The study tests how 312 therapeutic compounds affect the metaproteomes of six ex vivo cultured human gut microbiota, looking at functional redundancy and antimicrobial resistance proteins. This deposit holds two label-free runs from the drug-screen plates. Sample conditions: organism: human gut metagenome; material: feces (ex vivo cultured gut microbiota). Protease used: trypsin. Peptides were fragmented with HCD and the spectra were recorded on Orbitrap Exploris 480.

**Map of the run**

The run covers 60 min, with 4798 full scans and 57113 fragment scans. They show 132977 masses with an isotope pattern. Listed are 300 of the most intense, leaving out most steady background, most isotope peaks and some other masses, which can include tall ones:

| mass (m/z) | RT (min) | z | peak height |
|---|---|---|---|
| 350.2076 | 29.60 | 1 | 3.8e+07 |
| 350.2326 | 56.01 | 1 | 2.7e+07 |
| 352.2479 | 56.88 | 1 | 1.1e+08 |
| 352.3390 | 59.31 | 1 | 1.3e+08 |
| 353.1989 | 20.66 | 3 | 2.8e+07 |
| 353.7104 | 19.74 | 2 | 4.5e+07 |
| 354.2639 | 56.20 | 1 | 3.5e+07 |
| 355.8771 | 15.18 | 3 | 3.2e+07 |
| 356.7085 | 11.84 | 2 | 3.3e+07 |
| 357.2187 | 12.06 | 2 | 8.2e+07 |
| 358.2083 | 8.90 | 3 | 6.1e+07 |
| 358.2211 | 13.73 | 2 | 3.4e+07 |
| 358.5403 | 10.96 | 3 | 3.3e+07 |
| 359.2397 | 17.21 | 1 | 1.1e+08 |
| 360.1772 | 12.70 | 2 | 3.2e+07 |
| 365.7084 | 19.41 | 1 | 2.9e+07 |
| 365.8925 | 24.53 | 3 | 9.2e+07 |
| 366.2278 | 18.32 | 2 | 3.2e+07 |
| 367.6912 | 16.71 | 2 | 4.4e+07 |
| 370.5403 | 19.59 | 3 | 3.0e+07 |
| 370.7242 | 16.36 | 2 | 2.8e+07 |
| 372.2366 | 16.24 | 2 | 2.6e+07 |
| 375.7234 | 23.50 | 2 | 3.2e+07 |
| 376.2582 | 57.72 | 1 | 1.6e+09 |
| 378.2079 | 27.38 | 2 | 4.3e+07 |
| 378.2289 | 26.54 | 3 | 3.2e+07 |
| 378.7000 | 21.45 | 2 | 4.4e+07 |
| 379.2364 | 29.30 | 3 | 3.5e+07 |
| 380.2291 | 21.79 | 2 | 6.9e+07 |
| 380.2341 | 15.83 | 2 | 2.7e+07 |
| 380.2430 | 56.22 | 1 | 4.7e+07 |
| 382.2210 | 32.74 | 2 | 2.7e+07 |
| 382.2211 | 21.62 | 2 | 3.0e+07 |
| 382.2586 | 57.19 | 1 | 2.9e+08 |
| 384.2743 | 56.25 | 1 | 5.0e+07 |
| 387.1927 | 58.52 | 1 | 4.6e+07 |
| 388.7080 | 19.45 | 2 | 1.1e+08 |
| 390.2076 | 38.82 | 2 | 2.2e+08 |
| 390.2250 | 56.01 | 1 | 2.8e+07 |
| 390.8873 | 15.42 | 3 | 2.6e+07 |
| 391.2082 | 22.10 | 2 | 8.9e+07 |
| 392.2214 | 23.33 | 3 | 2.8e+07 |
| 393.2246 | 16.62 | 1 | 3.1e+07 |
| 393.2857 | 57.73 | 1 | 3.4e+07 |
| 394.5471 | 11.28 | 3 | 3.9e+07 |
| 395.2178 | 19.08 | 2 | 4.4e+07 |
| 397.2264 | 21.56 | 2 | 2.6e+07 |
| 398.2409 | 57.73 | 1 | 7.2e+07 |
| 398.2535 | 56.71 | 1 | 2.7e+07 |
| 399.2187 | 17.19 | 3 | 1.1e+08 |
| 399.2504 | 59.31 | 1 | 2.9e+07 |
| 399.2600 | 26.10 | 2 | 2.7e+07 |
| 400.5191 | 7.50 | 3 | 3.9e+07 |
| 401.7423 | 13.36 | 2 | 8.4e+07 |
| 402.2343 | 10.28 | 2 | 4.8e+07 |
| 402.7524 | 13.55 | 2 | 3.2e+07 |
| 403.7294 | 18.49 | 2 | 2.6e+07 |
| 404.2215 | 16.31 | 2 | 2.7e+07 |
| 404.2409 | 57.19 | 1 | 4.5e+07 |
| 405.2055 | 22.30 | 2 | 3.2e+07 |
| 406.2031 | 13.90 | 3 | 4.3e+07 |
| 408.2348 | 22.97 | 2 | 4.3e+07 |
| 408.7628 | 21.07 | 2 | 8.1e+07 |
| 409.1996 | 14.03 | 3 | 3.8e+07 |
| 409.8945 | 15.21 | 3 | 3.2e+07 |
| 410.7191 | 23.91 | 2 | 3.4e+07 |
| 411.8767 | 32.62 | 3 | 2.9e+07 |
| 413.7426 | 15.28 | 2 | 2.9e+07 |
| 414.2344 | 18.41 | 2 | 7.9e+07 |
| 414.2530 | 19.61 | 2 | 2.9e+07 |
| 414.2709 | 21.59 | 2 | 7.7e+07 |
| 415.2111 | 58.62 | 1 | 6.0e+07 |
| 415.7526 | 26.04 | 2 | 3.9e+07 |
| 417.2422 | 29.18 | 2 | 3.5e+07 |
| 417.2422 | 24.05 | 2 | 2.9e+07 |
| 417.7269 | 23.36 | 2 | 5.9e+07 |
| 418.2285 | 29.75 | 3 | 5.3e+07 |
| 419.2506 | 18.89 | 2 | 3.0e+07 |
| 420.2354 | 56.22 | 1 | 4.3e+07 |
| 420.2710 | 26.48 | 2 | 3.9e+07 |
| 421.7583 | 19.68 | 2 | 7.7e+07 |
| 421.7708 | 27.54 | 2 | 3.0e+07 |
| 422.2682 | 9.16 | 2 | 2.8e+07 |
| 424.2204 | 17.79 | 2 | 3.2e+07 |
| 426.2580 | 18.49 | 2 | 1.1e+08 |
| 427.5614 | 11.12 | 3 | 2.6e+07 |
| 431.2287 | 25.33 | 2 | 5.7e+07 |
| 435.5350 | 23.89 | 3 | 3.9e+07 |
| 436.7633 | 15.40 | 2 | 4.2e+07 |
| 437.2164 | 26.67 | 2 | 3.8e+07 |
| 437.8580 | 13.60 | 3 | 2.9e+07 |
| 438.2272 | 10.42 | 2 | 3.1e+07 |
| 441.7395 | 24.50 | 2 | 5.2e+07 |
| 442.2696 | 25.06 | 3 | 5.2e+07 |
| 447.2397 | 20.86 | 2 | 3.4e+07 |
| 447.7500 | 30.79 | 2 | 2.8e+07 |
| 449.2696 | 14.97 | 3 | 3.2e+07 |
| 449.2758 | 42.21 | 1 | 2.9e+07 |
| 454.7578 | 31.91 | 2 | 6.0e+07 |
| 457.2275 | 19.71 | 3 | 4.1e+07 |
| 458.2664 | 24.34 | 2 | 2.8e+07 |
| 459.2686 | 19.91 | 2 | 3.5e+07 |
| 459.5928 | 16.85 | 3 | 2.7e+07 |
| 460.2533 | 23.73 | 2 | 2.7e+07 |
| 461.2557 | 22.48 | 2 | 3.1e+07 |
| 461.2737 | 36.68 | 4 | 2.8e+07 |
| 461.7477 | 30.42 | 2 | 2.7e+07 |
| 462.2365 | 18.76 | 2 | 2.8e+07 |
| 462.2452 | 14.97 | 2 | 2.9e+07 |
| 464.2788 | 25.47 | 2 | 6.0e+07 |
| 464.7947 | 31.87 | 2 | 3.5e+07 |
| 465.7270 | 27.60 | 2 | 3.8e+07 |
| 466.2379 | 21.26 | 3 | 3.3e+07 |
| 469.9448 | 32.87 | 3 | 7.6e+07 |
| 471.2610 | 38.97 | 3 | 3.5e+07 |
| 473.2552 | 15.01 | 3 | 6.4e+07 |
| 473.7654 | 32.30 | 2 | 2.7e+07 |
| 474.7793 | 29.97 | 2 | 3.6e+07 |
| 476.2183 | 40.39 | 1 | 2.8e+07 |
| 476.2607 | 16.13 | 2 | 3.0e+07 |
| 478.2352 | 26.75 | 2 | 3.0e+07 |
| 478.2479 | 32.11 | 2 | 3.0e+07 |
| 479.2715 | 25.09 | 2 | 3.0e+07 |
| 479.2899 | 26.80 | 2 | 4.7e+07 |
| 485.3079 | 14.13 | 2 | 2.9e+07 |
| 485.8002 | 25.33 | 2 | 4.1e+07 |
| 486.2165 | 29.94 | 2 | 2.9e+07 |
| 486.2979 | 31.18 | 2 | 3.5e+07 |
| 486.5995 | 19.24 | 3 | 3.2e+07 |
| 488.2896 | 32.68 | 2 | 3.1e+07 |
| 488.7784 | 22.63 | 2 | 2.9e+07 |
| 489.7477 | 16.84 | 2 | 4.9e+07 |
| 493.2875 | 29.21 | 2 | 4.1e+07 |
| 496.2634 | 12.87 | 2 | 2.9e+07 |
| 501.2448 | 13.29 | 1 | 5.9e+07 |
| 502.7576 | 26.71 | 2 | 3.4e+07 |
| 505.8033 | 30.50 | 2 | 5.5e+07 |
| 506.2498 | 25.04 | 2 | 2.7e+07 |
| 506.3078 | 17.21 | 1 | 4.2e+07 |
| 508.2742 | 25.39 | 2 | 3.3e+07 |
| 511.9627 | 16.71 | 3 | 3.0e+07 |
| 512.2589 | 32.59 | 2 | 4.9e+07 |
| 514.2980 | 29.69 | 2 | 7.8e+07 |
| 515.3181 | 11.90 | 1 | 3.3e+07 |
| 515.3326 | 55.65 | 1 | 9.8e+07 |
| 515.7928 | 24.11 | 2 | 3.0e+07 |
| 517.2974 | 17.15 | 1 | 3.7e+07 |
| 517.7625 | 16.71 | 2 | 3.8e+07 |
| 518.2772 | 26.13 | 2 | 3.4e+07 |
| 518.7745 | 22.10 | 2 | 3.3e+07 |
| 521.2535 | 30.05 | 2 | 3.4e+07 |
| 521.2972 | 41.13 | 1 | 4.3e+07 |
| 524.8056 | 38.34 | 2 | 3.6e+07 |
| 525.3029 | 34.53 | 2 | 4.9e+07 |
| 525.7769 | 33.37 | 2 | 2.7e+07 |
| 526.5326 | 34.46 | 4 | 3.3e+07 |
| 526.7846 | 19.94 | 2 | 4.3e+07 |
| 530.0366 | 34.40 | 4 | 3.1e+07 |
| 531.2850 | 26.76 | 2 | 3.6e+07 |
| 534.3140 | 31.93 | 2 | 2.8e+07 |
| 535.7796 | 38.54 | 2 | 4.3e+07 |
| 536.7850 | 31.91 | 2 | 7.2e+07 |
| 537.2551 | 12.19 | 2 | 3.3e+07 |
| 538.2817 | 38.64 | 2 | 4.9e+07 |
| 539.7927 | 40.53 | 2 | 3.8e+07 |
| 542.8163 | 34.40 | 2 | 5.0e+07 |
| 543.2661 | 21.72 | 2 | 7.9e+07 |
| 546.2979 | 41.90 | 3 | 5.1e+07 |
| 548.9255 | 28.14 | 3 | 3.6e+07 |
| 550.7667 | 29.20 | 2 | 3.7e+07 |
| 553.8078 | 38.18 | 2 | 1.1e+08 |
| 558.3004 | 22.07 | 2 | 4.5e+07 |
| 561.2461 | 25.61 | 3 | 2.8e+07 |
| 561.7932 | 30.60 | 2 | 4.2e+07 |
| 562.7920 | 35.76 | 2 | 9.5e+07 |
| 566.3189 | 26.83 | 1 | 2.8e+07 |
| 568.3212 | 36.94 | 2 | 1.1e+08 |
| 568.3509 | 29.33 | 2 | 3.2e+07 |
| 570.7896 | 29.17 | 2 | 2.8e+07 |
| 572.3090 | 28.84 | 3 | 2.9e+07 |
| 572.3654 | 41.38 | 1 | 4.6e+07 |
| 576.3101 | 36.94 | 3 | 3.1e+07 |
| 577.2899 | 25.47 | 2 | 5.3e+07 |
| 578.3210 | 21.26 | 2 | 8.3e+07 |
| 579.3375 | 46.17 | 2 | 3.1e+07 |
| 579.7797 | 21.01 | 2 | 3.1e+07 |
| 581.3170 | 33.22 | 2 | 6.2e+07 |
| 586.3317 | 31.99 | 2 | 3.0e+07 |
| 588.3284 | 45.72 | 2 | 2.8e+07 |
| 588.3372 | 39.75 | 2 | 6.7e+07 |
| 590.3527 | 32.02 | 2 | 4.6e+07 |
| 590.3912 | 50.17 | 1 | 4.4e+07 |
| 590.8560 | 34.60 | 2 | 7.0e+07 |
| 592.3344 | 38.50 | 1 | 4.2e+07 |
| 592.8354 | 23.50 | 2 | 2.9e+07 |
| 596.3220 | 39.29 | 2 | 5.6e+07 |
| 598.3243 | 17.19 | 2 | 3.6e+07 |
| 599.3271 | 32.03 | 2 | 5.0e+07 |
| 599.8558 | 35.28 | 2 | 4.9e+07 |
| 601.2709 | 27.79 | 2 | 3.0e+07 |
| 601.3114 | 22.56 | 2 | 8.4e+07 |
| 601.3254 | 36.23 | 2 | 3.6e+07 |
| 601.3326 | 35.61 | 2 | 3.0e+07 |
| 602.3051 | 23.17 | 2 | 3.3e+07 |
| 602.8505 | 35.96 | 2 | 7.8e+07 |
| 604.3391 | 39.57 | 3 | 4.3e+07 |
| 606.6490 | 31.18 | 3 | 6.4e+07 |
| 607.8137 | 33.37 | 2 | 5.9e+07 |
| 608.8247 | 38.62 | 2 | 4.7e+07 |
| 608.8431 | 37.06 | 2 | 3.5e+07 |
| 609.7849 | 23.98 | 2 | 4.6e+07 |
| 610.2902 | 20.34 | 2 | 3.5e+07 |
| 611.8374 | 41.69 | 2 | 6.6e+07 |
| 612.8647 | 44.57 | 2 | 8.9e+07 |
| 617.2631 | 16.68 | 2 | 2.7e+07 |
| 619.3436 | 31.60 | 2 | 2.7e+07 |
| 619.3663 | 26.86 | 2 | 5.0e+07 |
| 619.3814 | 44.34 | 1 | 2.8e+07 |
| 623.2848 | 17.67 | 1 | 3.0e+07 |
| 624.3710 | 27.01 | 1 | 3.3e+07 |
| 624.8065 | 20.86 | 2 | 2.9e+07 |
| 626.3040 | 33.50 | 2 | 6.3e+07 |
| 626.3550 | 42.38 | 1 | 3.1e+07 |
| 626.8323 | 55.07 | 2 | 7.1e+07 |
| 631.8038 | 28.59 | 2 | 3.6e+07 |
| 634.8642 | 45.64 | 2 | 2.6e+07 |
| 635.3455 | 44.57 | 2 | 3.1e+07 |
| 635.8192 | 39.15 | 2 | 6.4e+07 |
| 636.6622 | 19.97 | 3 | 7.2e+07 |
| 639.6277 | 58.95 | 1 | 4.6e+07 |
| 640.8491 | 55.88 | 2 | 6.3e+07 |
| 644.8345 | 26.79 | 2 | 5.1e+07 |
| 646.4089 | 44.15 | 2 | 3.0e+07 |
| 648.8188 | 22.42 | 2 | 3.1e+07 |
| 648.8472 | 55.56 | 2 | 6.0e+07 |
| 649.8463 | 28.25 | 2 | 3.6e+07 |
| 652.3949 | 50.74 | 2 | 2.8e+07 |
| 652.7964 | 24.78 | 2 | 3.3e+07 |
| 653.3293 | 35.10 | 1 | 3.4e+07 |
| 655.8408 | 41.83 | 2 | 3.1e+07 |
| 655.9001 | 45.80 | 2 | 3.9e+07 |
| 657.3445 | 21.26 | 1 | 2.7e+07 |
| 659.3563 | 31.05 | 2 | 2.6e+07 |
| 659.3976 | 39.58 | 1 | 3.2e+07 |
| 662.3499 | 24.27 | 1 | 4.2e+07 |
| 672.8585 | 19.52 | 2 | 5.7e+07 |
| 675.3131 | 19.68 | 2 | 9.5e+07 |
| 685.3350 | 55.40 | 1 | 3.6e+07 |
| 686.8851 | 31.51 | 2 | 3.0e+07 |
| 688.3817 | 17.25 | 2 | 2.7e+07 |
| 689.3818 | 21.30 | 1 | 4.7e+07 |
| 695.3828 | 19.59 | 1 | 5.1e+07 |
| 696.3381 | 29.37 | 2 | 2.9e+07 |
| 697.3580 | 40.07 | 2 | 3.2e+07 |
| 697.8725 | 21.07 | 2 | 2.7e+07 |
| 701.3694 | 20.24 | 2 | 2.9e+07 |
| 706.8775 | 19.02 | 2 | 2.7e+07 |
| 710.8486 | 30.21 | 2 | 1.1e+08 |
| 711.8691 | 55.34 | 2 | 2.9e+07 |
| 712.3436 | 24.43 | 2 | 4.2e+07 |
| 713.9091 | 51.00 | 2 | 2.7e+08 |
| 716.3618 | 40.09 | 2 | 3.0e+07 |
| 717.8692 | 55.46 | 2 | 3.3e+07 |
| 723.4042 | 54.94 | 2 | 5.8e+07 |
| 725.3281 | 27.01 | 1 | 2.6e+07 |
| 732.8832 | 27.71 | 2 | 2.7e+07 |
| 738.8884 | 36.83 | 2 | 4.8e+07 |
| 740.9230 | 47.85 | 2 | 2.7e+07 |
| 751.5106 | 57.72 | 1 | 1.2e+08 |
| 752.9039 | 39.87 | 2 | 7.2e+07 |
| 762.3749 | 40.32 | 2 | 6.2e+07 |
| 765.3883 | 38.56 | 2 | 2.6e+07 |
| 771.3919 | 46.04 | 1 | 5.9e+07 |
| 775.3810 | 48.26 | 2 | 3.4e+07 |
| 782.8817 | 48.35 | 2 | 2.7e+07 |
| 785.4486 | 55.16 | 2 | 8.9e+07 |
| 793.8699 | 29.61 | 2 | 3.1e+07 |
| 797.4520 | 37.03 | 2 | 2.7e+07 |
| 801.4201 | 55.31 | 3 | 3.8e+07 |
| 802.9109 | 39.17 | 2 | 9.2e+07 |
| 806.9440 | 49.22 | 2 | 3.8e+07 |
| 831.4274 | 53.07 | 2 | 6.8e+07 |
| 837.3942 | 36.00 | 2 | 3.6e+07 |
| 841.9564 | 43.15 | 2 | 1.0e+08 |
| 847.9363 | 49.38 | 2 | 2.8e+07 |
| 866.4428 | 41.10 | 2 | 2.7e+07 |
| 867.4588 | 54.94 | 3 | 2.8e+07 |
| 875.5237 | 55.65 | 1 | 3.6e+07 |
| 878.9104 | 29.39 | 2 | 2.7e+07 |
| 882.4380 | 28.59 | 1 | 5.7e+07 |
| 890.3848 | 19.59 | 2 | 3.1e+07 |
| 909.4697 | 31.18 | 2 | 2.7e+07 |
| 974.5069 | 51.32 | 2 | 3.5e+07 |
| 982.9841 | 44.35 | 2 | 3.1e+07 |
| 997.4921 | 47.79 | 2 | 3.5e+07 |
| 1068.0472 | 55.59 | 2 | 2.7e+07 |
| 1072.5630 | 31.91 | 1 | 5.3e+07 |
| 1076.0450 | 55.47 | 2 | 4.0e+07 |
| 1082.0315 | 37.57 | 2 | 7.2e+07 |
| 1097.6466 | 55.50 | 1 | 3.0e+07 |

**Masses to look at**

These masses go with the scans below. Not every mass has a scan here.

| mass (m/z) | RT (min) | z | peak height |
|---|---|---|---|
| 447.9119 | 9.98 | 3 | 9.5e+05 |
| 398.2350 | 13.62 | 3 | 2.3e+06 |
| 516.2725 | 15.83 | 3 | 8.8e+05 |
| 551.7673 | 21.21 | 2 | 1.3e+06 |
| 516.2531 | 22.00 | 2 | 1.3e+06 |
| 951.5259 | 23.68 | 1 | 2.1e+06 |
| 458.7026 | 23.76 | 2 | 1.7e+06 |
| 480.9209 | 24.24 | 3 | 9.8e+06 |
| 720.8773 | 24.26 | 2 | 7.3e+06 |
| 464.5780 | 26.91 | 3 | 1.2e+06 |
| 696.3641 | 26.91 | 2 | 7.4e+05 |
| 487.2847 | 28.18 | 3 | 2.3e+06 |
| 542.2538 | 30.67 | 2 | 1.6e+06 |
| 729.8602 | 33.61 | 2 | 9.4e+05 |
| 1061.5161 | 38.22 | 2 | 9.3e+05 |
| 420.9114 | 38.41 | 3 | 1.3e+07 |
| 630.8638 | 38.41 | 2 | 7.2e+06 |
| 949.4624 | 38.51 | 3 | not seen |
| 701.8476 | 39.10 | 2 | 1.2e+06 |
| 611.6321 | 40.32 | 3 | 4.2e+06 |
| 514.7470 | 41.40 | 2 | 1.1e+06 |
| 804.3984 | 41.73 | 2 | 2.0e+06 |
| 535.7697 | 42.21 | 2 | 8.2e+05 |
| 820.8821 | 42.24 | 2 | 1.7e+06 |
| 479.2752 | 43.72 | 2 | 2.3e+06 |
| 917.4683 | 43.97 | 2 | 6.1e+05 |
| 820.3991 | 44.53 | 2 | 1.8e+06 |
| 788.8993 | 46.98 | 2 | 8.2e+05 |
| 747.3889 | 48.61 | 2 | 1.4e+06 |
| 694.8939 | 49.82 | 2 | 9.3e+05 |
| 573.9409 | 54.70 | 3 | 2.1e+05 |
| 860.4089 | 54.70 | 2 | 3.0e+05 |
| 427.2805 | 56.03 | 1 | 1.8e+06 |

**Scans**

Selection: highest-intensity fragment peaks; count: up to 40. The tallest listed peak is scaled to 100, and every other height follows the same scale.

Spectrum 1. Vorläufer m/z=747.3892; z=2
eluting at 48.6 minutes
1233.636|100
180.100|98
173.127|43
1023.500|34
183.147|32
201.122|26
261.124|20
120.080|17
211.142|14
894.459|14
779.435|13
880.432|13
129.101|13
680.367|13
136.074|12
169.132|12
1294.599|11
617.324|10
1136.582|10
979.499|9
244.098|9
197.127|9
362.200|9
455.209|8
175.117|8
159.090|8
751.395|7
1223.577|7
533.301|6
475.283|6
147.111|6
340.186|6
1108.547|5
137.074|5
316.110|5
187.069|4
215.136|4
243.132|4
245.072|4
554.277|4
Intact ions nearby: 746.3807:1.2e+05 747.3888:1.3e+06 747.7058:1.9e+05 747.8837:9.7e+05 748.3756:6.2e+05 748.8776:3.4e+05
Shortlist: {"LM[+15.9949]PIEDVFSITGR": 0.99}
Assignments: 120.080 (imm F), 175.117 (y1+), 197.127 (b2-CH4SO+), 261.124 (b2+), 340.186 (internal-PIE), 455.209 (internal-PIED), 533.301 (y5+), 554.277 (internal-PIEDV), 617.324 (y11++), 680.367 (y6+), 779.435 (y7+), 894.459 (y8+), 1023.500 (y9+), 1136.582 (y10+), 1233.636 (y11+)

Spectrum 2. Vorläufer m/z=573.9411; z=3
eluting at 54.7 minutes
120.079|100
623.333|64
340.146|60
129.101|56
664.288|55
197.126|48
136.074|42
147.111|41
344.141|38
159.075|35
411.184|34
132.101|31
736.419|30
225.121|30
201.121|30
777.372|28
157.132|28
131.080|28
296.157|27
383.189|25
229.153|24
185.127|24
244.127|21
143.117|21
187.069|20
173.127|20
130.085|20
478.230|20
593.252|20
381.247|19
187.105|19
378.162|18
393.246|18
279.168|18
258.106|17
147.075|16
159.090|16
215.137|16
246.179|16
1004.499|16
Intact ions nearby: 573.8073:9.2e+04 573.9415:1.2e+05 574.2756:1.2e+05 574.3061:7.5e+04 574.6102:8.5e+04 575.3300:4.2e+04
Shortlist: {"SAADEEIGGLIADAMEK": 0.90}
Assignments: 129.101 (y1-H2O+), 130.085 (y1-NH3+), 131.080 (a2+), 147.111 (y1+), 159.075 (b2+), 258.106 (internal-AAD), 478.230 (y4+), 593.252 (y5+), 664.288 (y6+), 777.372 (y7+), 1004.499 (y10+)

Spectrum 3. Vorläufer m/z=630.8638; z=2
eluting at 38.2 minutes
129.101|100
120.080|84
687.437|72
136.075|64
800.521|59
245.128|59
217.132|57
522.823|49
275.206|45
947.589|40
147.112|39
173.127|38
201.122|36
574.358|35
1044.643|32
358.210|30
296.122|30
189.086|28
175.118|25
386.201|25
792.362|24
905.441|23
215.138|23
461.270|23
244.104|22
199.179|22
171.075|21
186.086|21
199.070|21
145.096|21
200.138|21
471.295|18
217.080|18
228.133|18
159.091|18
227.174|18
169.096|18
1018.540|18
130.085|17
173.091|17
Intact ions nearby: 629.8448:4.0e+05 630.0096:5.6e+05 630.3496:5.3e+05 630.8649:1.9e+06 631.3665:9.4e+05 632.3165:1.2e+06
Shortlist: {"ESPFILLADKK": 0.99}
Assignments: 120.080 (imm F), 129.101 (y1-H2O+), 130.085 (y1-NH3+), 147.112 (y1+), 189.086 (a2+), 199.070 (b2-H2O+), 199.179 (internal-IL-CO), 217.080 (b2+), 217.132 (internal-PF-CO), 227.174 (internal-IL), 245.128 (internal-PF), 275.206 (y2+), 296.122 (b3-H2O+), 358.210 (internal-PFI), 461.270 (y4+), 471.295 (internal-PFIL), 522.823 (y9++), 574.358 (y5+), 687.437 (y6+), 800.521 (y7+), 947.589 (y8+), 1044.643 (y9+)

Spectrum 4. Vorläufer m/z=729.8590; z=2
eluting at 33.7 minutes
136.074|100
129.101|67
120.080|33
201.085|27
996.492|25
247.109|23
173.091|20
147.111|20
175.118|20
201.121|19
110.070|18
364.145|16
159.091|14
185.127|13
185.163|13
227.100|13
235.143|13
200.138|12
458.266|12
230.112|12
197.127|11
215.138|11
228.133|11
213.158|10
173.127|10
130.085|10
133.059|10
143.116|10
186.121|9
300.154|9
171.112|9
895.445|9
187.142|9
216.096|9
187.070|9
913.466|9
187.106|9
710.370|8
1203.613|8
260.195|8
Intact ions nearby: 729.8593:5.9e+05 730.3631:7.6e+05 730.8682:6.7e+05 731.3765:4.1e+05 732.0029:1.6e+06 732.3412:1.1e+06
Shortlist: {"AEYVTNAFSTDIK": 0.99}
Assignments: 120.080 (imm F), 129.101 (y1-H2O+), 130.085 (y1-NH3+), 136.074 (imm Y), 147.111 (y1+), 173.091 (a2+), 173.127 (internal-VT-CO), 201.085 (b2+), 201.121 (internal-VT), 216.096 (internal-TN), 260.195 (y2+), 364.145 (b3+), 710.370 (y6+), 895.445 (y8+), 996.492 (y9+)

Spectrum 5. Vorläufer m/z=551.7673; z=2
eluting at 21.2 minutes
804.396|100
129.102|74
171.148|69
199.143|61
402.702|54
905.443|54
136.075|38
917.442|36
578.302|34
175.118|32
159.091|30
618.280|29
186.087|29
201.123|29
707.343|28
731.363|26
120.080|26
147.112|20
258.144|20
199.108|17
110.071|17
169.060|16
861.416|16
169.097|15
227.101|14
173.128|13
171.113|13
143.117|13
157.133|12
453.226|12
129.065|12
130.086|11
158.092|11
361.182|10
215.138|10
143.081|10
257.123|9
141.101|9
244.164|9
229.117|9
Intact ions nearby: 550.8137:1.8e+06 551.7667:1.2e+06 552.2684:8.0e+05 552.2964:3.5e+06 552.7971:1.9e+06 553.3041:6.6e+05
Shortlist: {"GQWIQEGER": 0.99}
Assignments: 158.092 (a2+), 159.091 (imm W), 169.060 (b2-NH3+), 175.118 (y1+), 186.087 (b2+), 361.182 (y3+), 618.280 (y5+), 731.363 (y6+), 917.442 (y7+)

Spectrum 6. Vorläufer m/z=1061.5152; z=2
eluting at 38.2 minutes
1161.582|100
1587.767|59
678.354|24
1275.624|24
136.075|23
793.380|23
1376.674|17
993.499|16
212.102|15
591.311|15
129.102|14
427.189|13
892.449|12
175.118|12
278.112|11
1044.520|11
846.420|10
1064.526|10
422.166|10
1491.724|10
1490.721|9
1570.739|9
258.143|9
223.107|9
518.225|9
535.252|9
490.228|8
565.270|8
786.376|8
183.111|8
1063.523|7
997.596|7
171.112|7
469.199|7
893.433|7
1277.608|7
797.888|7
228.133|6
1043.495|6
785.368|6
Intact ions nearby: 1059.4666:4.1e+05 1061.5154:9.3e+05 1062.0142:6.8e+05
Shortlist: {"IGSYNPNTNPATVDLNFER": 0.99}
Assignments: 136.075 (imm Y), 171.112 (b2+), 175.118 (y1+), 212.102 (internal-NP), 228.133 (internal-LN), 258.143 (b3+), 278.112 (internal-YN), 422.166 (internal-GSYN), 427.189 (internal-NPNT), 490.228 (internal-DLNF), 518.225 (b5-NH3+), 535.252 (b5+), 565.270 (y4+), 678.354 (y5+), 793.380 (y6+), 892.449 (y7+), 993.499 (y8+), 1064.526 (y9+), 1161.582 (y10+), 1275.624 (y11+), 1376.674 (y12+), 1490.721 (y13+), 1491.724 (y13+ M+1), 1570.739 (y14-NH3+), 1587.767 (y14+)

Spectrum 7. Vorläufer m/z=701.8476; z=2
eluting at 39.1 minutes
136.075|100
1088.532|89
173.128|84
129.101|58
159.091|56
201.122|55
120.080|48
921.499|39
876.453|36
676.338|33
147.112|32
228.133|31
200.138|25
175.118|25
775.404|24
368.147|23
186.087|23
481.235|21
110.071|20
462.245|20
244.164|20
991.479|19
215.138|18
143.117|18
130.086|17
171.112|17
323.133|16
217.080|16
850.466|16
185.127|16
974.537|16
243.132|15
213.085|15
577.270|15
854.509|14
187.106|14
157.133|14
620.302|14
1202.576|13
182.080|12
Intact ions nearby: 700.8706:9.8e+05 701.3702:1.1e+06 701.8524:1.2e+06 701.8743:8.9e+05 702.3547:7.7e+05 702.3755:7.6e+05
Shortlist: {"SLNPDTVVDTWR": 0.99}
Assignments: 159.091 (imm W), 173.128 (a2+), 175.118 (y1+), 200.138 (internal-LN-CO), 201.122 (b2+), 213.085 (internal-PD), 217.080 (internal-DT), 228.133 (internal-LN), 462.245 (y3+), 577.270 (y4+), 676.338 (y5+), 775.404 (y6+), 876.453 (y7+), 991.479 (y8+), 1088.532 (y9+), 1202.576 (y10+)

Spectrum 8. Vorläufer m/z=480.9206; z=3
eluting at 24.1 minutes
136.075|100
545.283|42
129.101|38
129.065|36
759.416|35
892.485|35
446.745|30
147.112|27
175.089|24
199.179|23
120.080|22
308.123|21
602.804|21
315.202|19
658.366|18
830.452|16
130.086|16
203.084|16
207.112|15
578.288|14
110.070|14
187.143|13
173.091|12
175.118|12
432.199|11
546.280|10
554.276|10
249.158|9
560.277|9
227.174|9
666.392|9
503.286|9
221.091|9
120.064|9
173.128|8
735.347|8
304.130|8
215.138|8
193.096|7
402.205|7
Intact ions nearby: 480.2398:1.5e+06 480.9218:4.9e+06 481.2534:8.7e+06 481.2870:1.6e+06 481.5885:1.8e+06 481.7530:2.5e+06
Shortlist: {"GASGYLPEHTLPAK": 0.90}
Assignments: 110.070 (imm H), 129.065 (b2+), 129.101 (y1-H2O+), 130.086 (y1-NH3+), 136.075 (imm Y), 147.112 (y1+), 308.123 (internal-SGY), 315.202 (y3+), 446.745 (y8++), 503.286 (y9++), 578.288 (internal-PEHTL), 666.392 (y6+), 892.485 (y8+)

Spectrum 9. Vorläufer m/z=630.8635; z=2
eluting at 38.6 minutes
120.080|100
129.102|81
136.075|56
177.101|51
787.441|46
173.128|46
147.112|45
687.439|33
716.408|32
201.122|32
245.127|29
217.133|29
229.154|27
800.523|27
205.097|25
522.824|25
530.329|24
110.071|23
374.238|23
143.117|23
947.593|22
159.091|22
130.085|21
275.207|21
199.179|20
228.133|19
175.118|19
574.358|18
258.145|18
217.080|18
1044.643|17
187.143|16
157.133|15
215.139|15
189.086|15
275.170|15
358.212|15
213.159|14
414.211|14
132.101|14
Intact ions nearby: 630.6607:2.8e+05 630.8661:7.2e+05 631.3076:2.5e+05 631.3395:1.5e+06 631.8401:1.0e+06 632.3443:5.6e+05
The same precursor as scan 3 and at about the same time. Recurring here: scan 3's y1+, y2+, y5+, y6+, y7+, y8+, y9+ and y9++.
Shortlist: {"ESPFILLADKK": 0.99}
Assignments: 120.080 (imm F), 129.102 (y1-H2O+), 130.085 (y1-NH3+), 147.112 (y1+), 189.086 (a2+), 217.080 (b2+), 275.207 (y2+), 358.212 (internal-PFI), 522.824 (y9++), 574.358 (y5+), 687.439 (y6+), 800.523 (y7+), 947.593 (y8+), 1044.643 (y9+)

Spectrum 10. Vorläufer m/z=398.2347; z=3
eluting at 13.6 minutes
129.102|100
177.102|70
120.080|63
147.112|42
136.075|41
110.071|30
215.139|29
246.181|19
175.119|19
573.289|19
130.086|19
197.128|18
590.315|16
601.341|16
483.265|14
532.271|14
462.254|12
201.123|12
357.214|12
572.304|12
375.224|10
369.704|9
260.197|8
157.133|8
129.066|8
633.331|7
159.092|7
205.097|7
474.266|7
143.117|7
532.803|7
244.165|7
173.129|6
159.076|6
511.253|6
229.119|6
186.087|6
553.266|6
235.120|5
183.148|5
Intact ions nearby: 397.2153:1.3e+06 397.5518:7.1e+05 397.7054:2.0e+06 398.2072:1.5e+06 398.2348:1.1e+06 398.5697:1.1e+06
Shortlist: {"KVGIGHGNLAAR": 0.90}
Assignments: 110.071 (imm H), 175.119 (y1+), 369.704 (y7++), 474.266 (b10++), 483.265 (y10++), 532.803 (y11++), 601.341 (y6+)

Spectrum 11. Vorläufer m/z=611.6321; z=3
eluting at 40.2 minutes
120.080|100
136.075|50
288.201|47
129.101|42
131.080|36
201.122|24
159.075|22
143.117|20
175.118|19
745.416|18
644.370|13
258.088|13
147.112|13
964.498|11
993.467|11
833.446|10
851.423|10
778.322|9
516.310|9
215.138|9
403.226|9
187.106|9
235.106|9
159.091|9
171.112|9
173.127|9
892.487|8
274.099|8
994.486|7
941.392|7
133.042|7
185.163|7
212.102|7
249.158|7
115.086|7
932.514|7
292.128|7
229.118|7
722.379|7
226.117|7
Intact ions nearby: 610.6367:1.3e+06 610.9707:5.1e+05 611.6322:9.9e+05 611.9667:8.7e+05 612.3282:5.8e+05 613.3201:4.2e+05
Shortlist: {"SADFNKDYFTQIDIR": 0.99}
Assignments: 120.080 (imm F), 131.080 (a2+), 136.075 (imm Y), 159.075 (b2+), 175.118 (y1+), 201.122 (internal-ID-CO), 229.118 (internal-ID), 274.099 (b3+), 288.201 (y2+), 403.226 (y3+), 516.310 (y4+), 644.370 (y5+), 745.416 (y6+), 892.487 (y7+), 941.392 (b8+)

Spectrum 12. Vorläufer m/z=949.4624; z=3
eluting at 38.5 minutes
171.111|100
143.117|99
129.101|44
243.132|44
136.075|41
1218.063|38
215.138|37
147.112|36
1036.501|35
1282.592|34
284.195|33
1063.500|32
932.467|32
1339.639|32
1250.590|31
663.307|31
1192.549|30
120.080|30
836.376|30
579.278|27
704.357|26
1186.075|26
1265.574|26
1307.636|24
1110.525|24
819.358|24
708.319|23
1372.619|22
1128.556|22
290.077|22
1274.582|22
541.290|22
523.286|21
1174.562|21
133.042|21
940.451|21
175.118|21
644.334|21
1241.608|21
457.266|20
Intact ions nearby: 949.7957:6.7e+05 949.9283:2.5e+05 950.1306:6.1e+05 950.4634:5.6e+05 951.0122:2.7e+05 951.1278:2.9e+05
Shortlist: unidentified

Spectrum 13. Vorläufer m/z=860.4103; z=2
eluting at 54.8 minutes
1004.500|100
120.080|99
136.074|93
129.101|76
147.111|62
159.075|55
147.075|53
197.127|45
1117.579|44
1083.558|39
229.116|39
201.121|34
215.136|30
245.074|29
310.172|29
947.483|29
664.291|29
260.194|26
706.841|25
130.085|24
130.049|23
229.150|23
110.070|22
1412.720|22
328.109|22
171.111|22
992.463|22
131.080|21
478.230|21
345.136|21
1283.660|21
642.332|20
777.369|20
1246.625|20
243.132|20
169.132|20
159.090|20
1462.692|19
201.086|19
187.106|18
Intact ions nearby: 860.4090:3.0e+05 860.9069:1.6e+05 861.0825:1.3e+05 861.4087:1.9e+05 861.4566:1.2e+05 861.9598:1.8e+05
Same neutral mass as scan 2, in a different charge state and at about the same time. The peaks in common include that scan's b2+, y1+, y4+, y6+, y7+ and y10+.
Shortlist: {"SAADEEIGGLIADAMEK": 0.99}
Assignments: 129.101 (y1-H2O+), 130.085 (y1-NH3+), 131.080 (a2+), 147.111 (y1+), 159.075 (b2+), 345.136 (b4+), 478.230 (y4+), 664.291 (y6+), 777.369 (y7+), 947.483 (y9+), 1004.500 (y10+), 1117.579 (y11+), 1246.625 (y12+)

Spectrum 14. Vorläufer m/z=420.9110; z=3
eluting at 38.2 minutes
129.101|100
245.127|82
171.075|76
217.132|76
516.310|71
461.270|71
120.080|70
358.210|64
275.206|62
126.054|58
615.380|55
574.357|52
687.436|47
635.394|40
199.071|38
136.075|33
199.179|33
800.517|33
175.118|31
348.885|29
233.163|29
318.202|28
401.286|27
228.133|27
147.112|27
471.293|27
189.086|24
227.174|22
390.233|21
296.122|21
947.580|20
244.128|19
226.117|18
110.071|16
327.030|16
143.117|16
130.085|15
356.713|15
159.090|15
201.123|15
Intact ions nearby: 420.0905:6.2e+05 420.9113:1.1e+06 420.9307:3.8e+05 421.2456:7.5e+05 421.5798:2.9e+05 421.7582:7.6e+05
The same neutral mass as scan 9, in a different charge state and at about the same time. Recurring here: scan 9's y1+, y2+, y5+, y6+, y7+ and y8+.
Shortlist: {"ESPFILLADKK": 0.99}
Assignments: 120.080 (imm F), 129.101 (y1-H2O+), 130.085 (y1-NH3+), 147.112 (y1+), 189.086 (a2+), 199.071 (b2-H2O+), 275.206 (y2+), 296.122 (b3-H2O+), 348.885 (y9+++), 358.210 (internal-PFI), 390.233 (y3+), 461.270 (y4+), 471.293 (internal-PFIL), 574.357 (y5+), 687.436 (y6+), 800.517 (y7+), 947.580 (y8+)

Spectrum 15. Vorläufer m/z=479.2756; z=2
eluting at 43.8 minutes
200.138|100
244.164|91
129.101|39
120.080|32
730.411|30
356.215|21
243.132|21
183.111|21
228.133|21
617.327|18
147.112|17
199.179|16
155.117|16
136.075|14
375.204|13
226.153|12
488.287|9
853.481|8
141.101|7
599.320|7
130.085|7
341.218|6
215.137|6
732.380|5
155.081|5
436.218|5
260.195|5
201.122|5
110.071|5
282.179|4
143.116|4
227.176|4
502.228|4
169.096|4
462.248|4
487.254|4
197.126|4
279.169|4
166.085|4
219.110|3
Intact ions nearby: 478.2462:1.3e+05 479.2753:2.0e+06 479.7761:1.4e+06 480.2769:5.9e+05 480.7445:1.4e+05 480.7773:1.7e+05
Shortlist: {"NLLELMPK": 0.99}
Assignments: 129.101 (y1-H2O+), 130.085 (y1-NH3+), 147.112 (y1+), 199.179 (internal-LL-CO), 200.138 (a2+), 215.137 (internal-LE-CO), 226.153 (y2-H2O+), 227.176 (internal-LL), 228.133 (b2+), 243.132 (internal-LE), 244.164 (y2+), 341.218 (b3+), 356.215 (internal-LLE), 375.204 (y3+), 487.254 (internal-LELM), 488.287 (y4+), 599.320 (y5-H2O+), 617.327 (y5+), 730.411 (y6+)

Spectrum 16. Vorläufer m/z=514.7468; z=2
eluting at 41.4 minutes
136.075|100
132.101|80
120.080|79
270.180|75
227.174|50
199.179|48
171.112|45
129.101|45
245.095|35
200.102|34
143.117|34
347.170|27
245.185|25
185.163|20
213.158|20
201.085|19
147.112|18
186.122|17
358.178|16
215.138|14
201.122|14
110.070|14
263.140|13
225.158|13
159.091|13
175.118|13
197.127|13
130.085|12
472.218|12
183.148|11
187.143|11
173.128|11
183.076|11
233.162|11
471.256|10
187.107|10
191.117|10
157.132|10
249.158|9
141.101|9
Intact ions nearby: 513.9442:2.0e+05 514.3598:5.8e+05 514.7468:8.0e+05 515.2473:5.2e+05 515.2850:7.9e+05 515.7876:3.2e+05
Shortlist: {"AQFAQYGML": 0.95}
Assignments: 120.080 (imm F), 132.101 (y1+), 136.075 (imm Y), 183.076 (b2-NH3+), 200.102 (b2+), 263.140 (y2+), 347.170 (b3+)

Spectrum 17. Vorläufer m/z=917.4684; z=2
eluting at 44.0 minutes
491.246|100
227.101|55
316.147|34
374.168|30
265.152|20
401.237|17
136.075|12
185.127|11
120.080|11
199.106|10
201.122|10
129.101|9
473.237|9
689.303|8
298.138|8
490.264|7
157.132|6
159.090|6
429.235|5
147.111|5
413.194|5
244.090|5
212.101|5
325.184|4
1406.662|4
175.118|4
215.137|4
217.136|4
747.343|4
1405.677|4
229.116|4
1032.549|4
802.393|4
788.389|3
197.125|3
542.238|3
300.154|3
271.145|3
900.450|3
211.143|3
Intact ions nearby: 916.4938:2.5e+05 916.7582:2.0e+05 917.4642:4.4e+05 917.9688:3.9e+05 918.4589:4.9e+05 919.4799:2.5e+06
Shortlist: {"ALMLDEELDENVTTIK": 0.90}
Assignments: 129.101 (y1-H2O+), 147.111 (y1+), 157.132 (a2+), 185.127 (b2+), 1032.549 (y9+), 1405.677 (y12+)

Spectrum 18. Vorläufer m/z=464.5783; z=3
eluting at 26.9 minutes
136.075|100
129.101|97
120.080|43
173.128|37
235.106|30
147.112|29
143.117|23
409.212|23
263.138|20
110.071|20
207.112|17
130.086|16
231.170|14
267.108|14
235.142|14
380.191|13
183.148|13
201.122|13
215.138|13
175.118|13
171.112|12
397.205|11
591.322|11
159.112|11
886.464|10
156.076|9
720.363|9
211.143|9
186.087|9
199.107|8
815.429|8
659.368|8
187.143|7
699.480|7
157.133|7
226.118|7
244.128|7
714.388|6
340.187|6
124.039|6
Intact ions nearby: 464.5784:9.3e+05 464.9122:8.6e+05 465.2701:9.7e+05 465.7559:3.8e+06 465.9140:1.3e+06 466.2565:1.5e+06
Shortlist: {"YVDKATGFISYK": 0.99}
Assignments: 120.080 (imm F), 129.101 (y1-H2O+), 130.086 (y1-NH3+), 136.075 (imm Y), 147.112 (y1+), 199.107 (y3++), 235.142 (a2+), 263.138 (b2+), 397.205 (y3+), 815.429 (y7+), 886.464 (y8+)

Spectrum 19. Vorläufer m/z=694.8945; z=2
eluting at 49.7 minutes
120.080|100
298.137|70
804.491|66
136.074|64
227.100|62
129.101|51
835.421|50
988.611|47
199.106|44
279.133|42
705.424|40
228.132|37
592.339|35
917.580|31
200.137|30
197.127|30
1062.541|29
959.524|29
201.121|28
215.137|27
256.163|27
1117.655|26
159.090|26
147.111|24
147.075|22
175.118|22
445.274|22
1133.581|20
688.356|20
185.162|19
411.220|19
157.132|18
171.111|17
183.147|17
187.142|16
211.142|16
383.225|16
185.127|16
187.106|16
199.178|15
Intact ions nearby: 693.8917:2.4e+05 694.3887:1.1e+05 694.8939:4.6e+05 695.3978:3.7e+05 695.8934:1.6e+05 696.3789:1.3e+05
Shortlist: {"SSPEAIVLFGGLAK": 0.99}
Assignments: 120.080 (imm F), 129.101 (y1-H2O+), 147.075 (a2+), 147.111 (y1+), 200.137 (y2-H2O+), 201.121 (y2-NH3+), 228.132 (internal-GGL), 298.137 (internal-PEA), 411.220 (internal-PEAI), 445.274 (y5+), 592.339 (y6+), 705.424 (y7+), 804.491 (y8+), 917.580 (y9+), 988.611 (y10+), 1117.655 (y11+)

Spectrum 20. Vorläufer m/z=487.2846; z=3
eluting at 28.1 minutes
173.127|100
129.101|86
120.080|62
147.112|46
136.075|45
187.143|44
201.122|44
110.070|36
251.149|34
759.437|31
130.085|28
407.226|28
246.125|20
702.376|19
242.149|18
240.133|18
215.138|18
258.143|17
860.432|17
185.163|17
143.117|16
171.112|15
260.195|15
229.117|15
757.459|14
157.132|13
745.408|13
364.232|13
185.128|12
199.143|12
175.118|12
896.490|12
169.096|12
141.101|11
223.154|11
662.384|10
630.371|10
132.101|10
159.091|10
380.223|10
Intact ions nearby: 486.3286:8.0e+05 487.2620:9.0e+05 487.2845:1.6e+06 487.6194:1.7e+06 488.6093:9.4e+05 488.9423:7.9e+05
Shortlist: {"TVLHLHPALAPYK": 0.99}
Assignments: 110.070 (imm H), 129.101 (y1-H2O+), 130.085 (y1-NH3+), 136.075 (imm Y), 141.101 (internal-PA-CO), 147.112 (y1+), 157.132 (internal-AL-CO), 169.096 (internal-PA), 173.127 (a2+), 185.128 (internal-AL), 201.122 (b2+), 223.154 (internal-LH-CO), 251.149 (internal-LH), 364.232 (internal-LHL), 380.223 (y7++), 407.226 (y3+), 662.384 (y6+), 759.437 (y7+), 896.490 (y8+)

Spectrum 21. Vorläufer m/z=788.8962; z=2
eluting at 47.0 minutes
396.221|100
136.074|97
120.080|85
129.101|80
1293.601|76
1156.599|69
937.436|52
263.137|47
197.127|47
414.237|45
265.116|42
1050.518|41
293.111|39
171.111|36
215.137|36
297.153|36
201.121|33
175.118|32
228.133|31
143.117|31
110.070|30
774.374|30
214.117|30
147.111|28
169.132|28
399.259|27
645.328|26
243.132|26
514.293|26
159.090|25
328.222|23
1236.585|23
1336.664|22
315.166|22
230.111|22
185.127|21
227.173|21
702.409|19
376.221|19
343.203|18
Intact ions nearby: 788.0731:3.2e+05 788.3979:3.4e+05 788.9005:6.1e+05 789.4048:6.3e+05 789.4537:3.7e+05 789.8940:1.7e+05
Shortlist: {"GLIGGELYEMPLER": 0.90}
Assignments: 136.074 (imm Y), 143.117 (a2+), 171.111 (b2+), 175.118 (y1+), 228.133 (internal-IGG), 514.293 (y4+), 645.328 (y5+), 774.374 (y6+), 937.436 (y7+), 1050.518 (y8+), 1236.585 (y10+), 1293.601 (y11+)

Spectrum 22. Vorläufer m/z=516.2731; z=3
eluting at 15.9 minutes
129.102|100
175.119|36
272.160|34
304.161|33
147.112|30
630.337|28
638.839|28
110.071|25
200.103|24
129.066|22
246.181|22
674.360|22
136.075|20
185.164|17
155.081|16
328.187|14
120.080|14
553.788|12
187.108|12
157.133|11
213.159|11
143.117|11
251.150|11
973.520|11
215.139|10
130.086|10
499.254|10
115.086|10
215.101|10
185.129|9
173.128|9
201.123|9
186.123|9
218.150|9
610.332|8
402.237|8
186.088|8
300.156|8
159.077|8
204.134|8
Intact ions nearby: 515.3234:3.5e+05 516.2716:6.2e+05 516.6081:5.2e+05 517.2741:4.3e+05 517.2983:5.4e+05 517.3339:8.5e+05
Shortlist: {"AGAAGLTVHPRPDER": 0.99}
Assignments: 110.071 (imm H), 129.066 (b2+), 175.119 (y1+), 200.103 (b3+), 272.160 (internal-GLT), 304.161 (y2+), 553.788 (y9++), 610.332 (y10++), 638.839 (y11++), 674.360 (y12++)

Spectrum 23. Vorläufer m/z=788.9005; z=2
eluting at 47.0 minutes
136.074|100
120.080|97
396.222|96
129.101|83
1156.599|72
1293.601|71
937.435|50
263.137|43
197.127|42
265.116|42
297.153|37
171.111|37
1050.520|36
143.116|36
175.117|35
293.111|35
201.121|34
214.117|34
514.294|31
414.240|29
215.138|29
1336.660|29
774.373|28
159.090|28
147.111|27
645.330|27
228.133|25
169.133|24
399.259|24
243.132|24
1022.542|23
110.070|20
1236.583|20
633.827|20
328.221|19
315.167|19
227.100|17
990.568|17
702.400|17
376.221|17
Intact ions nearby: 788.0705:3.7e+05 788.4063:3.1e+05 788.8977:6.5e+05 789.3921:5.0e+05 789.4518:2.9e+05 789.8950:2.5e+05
The same precursor as scan 21 and at about the same time. Shared peaks include that scan's y1+, y4+, y5+, y6+, y7+, y8+, y10+ and y11+.
Shortlist: {"GLIGGELYEMPLER": 0.90}
Assignments: 136.074 (imm Y), 143.116 (a2+), 171.111 (b2+), 175.117 (y1+), 228.133 (internal-IGG), 514.294 (y4+), 645.330 (y5+), 774.373 (y6+), 937.435 (y7+), 1050.520 (y8+), 1236.583 (y10+), 1293.601 (y11+)

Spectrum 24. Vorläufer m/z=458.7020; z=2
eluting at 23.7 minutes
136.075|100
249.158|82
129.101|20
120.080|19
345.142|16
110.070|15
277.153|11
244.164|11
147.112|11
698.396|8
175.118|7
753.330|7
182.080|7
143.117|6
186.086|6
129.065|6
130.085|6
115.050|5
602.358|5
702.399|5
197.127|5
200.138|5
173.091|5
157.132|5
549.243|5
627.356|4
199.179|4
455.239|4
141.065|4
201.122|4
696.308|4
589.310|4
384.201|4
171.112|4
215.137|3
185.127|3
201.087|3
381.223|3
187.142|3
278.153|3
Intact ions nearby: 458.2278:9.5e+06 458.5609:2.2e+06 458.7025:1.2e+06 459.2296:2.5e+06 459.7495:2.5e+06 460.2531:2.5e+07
Shortlist: {"YGFC[+57.0215]QNK": 0.40, "YGFMENR": 0.35}
More than one sequence is compatible with the scan.
Assignments under the best match: 120.080 (imm F), 129.101 (y1-H2O+), 130.085 (y1-NH3+), 136.075 (imm Y), 147.112 (y1+), 549.243 (y4+), 696.308 (y5+), 753.330 (y6+)

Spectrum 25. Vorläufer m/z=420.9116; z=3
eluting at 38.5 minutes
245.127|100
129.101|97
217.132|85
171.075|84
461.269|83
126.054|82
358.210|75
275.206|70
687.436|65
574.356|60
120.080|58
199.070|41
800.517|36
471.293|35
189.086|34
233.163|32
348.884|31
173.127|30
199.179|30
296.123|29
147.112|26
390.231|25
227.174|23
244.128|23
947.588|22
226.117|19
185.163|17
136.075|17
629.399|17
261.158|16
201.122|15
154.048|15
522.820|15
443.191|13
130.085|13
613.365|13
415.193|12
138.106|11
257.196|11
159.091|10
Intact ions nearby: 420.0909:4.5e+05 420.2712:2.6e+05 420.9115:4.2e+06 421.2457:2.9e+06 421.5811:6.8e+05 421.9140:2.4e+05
Same neutral mass as scan 3, in a different charge state and at about the same time. The peaks in common include scan 3's y1+, y2+, y4+, y5+, y6+, y7+, y8+ and y9++.
Shortlist: {"ESPFILLADKK": 0.99}
Assignments: 120.080 (imm F), 129.101 (y1-H2O+), 130.085 (y1-NH3+), 138.106 (y2++), 147.112 (y1+), 189.086 (a2+), 199.070 (b2-H2O+), 199.179 (internal-IL-CO), 217.132 (internal-PF-CO), 227.174 (internal-IL), 233.163 (internal-FI-CO), 244.128 (internal-DK), 245.127 (internal-PF), 257.196 (y2-H2O+), 261.158 (internal-FI), 275.206 (y2+), 296.123 (b3-H2O+), 348.884 (y9+++), 358.210 (internal-PFI), 390.231 (y3+), 443.191 (b4-H2O+), 461.269 (y4+), 471.293 (internal-PFIL), 522.820 (y9++), 574.356 (y5+), 687.436 (y6+), 800.517 (y7+), 947.588 (y8+)

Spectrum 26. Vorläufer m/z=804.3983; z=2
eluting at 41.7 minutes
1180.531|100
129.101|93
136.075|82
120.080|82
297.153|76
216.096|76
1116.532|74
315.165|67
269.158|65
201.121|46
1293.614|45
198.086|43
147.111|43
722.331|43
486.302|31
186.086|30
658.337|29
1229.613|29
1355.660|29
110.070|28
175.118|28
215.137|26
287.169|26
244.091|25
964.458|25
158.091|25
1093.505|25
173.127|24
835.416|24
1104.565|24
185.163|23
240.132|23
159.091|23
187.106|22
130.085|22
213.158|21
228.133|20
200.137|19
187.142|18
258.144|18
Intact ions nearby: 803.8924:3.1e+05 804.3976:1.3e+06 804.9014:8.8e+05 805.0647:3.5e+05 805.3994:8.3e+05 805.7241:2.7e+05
Shortlist: {"GGTVISEEIGM[+15.9949]ELEK": 0.99}
Assignments: 129.101 (y1-H2O+), 130.085 (y1-NH3+), 147.111 (y1+), 198.086 (b3-H2O+), 216.096 (b3+), 258.144 (y2-H2O+), 287.169 (a4+), 297.153 (b4-H2O+), 315.165 (b4+), 658.337 (y6-CH4SO+), 722.331 (y6+), 835.416 (y7+), 964.458 (y8+), 1093.505 (y9+), 1116.532 (y10-CH4SO+), 1180.531 (y10+), 1229.613 (y11-CH4SO+), 1293.614 (y11+)

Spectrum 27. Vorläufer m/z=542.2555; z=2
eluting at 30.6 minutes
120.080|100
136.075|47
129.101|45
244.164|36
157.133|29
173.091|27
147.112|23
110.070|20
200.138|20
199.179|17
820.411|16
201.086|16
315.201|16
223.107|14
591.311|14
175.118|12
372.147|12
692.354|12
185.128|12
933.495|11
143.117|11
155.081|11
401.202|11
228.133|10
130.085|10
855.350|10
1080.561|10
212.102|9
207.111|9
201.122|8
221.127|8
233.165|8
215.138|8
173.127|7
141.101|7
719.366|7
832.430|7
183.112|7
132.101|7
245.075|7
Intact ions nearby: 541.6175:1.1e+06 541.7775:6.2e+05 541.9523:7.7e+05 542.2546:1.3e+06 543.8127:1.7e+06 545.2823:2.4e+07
Shortlist: {"EDFTFEAPK": 0.99}
Assignments: 120.080 (imm F), 129.101 (y1-H2O+), 130.085 (y1-NH3+), 147.112 (y1+), 244.164 (y2+), 245.075 (b2+), 315.201 (y3+), 591.311 (y5+), 692.354 (y6+)

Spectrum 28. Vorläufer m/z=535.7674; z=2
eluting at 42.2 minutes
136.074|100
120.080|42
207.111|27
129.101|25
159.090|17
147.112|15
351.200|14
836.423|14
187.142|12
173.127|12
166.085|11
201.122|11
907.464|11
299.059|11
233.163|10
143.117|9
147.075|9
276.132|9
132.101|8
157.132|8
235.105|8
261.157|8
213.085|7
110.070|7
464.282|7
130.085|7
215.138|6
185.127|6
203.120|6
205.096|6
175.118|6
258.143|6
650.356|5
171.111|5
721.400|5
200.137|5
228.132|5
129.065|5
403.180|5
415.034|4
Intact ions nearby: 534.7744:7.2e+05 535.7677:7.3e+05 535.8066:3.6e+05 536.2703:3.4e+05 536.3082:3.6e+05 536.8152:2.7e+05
Shortlist: {"YADAWLGFK": 0.99}
Assignments: 120.080 (imm F), 129.101 (y1-H2O+), 130.085 (y1-NH3+), 136.074 (imm Y), 143.117 (internal-LG-CO), 147.112 (y1+), 159.090 (imm W), 171.111 (internal-LG), 205.096 (internal-GF), 207.111 (a2+), 235.105 (b2+), 351.200 (y3+), 464.282 (y4+), 650.356 (y5+), 721.400 (y6+), 836.423 (y7+), 907.464 (y8+)

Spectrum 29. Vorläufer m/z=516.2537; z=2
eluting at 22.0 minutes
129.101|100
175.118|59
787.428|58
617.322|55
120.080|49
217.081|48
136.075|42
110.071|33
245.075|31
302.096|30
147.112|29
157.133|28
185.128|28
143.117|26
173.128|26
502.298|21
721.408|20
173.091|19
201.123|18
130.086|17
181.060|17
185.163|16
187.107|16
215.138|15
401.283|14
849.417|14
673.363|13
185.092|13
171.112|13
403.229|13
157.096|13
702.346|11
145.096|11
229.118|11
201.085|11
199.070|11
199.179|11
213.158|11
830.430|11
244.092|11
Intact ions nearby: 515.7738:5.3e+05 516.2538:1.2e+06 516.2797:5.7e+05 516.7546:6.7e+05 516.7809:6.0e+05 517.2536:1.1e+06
Shortlist: {"DEGIDVVER": 0.99}
Assignments: 175.118 (y1+), 217.081 (a2+), 245.075 (b2+), 302.096 (b3+), 403.229 (y3+), 502.298 (y4+), 617.322 (y5+), 787.428 (y7+)

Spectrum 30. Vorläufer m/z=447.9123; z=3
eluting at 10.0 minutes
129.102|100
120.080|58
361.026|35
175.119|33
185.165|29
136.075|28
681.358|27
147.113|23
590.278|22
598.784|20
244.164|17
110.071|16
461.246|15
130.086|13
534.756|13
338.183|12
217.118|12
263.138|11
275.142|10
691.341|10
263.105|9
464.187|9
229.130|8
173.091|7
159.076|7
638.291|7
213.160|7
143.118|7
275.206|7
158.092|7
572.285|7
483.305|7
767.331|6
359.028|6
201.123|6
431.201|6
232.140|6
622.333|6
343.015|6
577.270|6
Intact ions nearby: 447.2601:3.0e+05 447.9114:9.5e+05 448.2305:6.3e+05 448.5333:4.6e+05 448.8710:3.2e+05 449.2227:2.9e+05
Shortlist: {"VQRVPATETQGR": 0.99}
Assignments: 158.092 (y1-NH3+), 175.119 (y1+), 232.140 (y2+), 461.246 (y4+), 483.305 (b4+), 572.285 (y5-H2O+), 691.341 (y6+)

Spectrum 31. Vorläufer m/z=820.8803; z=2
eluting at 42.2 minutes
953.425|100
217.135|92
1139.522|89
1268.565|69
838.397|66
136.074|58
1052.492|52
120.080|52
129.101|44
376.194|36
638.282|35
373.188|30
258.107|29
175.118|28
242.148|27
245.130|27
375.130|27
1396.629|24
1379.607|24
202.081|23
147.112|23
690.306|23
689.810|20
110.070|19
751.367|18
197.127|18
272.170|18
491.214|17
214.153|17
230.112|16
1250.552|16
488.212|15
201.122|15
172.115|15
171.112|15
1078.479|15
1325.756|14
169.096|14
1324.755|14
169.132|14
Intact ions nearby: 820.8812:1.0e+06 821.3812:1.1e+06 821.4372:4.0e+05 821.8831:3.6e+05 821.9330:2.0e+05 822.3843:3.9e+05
Shortlist: {"MLQESVDSLFDNSR": 0.99}
Assignments: 120.080 (imm F), 175.118 (y1+), 201.122 (internal-SL), 202.081 (internal-NS), 214.153 (internal-LQ-CO), 217.135 (a2+), 230.112 (internal-QE-CO), 242.148 (internal-LQ), 245.130 (b2+), 258.107 (internal-QE), 373.188 (b3+), 376.194 (y3+), 491.214 (y4+), 638.282 (y5+), 689.810 (y12-H2O++), 690.306 (y12-NH3++), 751.367 (y6+), 838.397 (y7+), 953.425 (y8+), 1052.492 (y9+), 1139.522 (y10+), 1250.552 (y11-H2O+), 1268.565 (y11+), 1379.607 (b12+), 1396.629 (y12+)

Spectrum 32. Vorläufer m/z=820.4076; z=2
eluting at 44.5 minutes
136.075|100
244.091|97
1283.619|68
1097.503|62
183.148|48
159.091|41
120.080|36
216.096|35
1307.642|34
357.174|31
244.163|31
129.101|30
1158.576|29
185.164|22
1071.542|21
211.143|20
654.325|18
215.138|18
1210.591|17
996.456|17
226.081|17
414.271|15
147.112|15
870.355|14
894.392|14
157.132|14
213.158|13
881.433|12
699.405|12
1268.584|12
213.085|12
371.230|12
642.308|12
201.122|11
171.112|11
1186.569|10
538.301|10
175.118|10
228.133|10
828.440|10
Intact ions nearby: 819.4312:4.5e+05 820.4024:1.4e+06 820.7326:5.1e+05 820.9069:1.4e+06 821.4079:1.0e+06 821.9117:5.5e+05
Shortlist: {"NEIPDGWEGLDIGPK": 0.90}
Assignments: 129.101 (y1-H2O+), 147.112 (y1+), 159.091 (imm W), 171.112 (internal-GL), 183.148 (internal-IP-CO), 211.143 (internal-IP), 213.085 (internal-PD), 216.096 (a2+), 226.081 (b2-H2O+), 244.091 (b2+), 244.163 (y2+), 357.174 (b3+), 414.271 (y4+), 642.308 (y12++), 699.405 (y7+), 828.440 (y8+), 1071.542 (y10+), 1186.569 (y11+), 1283.619 (y12+)

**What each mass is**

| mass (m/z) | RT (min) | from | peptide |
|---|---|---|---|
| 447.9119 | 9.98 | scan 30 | VQRVPATETQGR |
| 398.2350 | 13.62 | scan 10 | KVGIGHGNLAAR |
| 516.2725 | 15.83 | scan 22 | AGAAGLTVHPRPDER |
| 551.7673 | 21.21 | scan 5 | GQWIQEGER |
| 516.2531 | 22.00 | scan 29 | DEGIDVVER |
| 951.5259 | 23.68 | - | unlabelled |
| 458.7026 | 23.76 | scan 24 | YGFC[+57.0215]QNK (only a guess) |
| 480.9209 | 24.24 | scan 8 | GASGYLPEHTLPAK |
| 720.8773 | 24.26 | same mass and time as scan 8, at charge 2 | GASGYLPEHTLPAK |
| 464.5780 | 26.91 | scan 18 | YVDKATGFISYK |
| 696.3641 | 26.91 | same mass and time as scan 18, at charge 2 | YVDKATGFISYK |
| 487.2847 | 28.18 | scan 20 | TVLHLHPALAPYK |
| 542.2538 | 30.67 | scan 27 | EDFTFEAPK |
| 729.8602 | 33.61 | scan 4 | AEYVTNAFSTDIK |
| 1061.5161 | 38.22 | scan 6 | IGSYNPNTNPATVDLNFER |
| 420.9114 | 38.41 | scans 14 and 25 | ESPFILLADKK |
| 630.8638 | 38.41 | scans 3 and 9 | ESPFILLADKK |
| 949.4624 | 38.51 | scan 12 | unlabelled |
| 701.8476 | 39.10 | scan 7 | SLNPDTVVDTWR |
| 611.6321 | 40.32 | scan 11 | SADFNKDYFTQIDIR |
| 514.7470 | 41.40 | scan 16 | AQFAQYGML |
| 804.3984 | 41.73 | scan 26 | GGTVISEEIGM[+15.9949]ELEK |
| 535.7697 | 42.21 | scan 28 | YADAWLGFK |
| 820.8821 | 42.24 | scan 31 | MLQESVDSLFDNSR |
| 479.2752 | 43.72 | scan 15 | NLLELMPK |
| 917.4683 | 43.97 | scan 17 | ALMLDEELDENVTTIK |
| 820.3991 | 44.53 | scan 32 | NEIPDGWEGLDIGPK |
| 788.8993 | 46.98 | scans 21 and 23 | GLIGGELYEMPLER |
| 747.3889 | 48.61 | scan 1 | LM[+15.9949]PIEDVFSITGR |
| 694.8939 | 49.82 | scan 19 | SSPEAIVLFGGLAK |
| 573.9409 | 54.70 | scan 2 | SAADEEIGGLIADAMEK |
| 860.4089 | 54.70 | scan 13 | SAADEEIGGLIADAMEK |
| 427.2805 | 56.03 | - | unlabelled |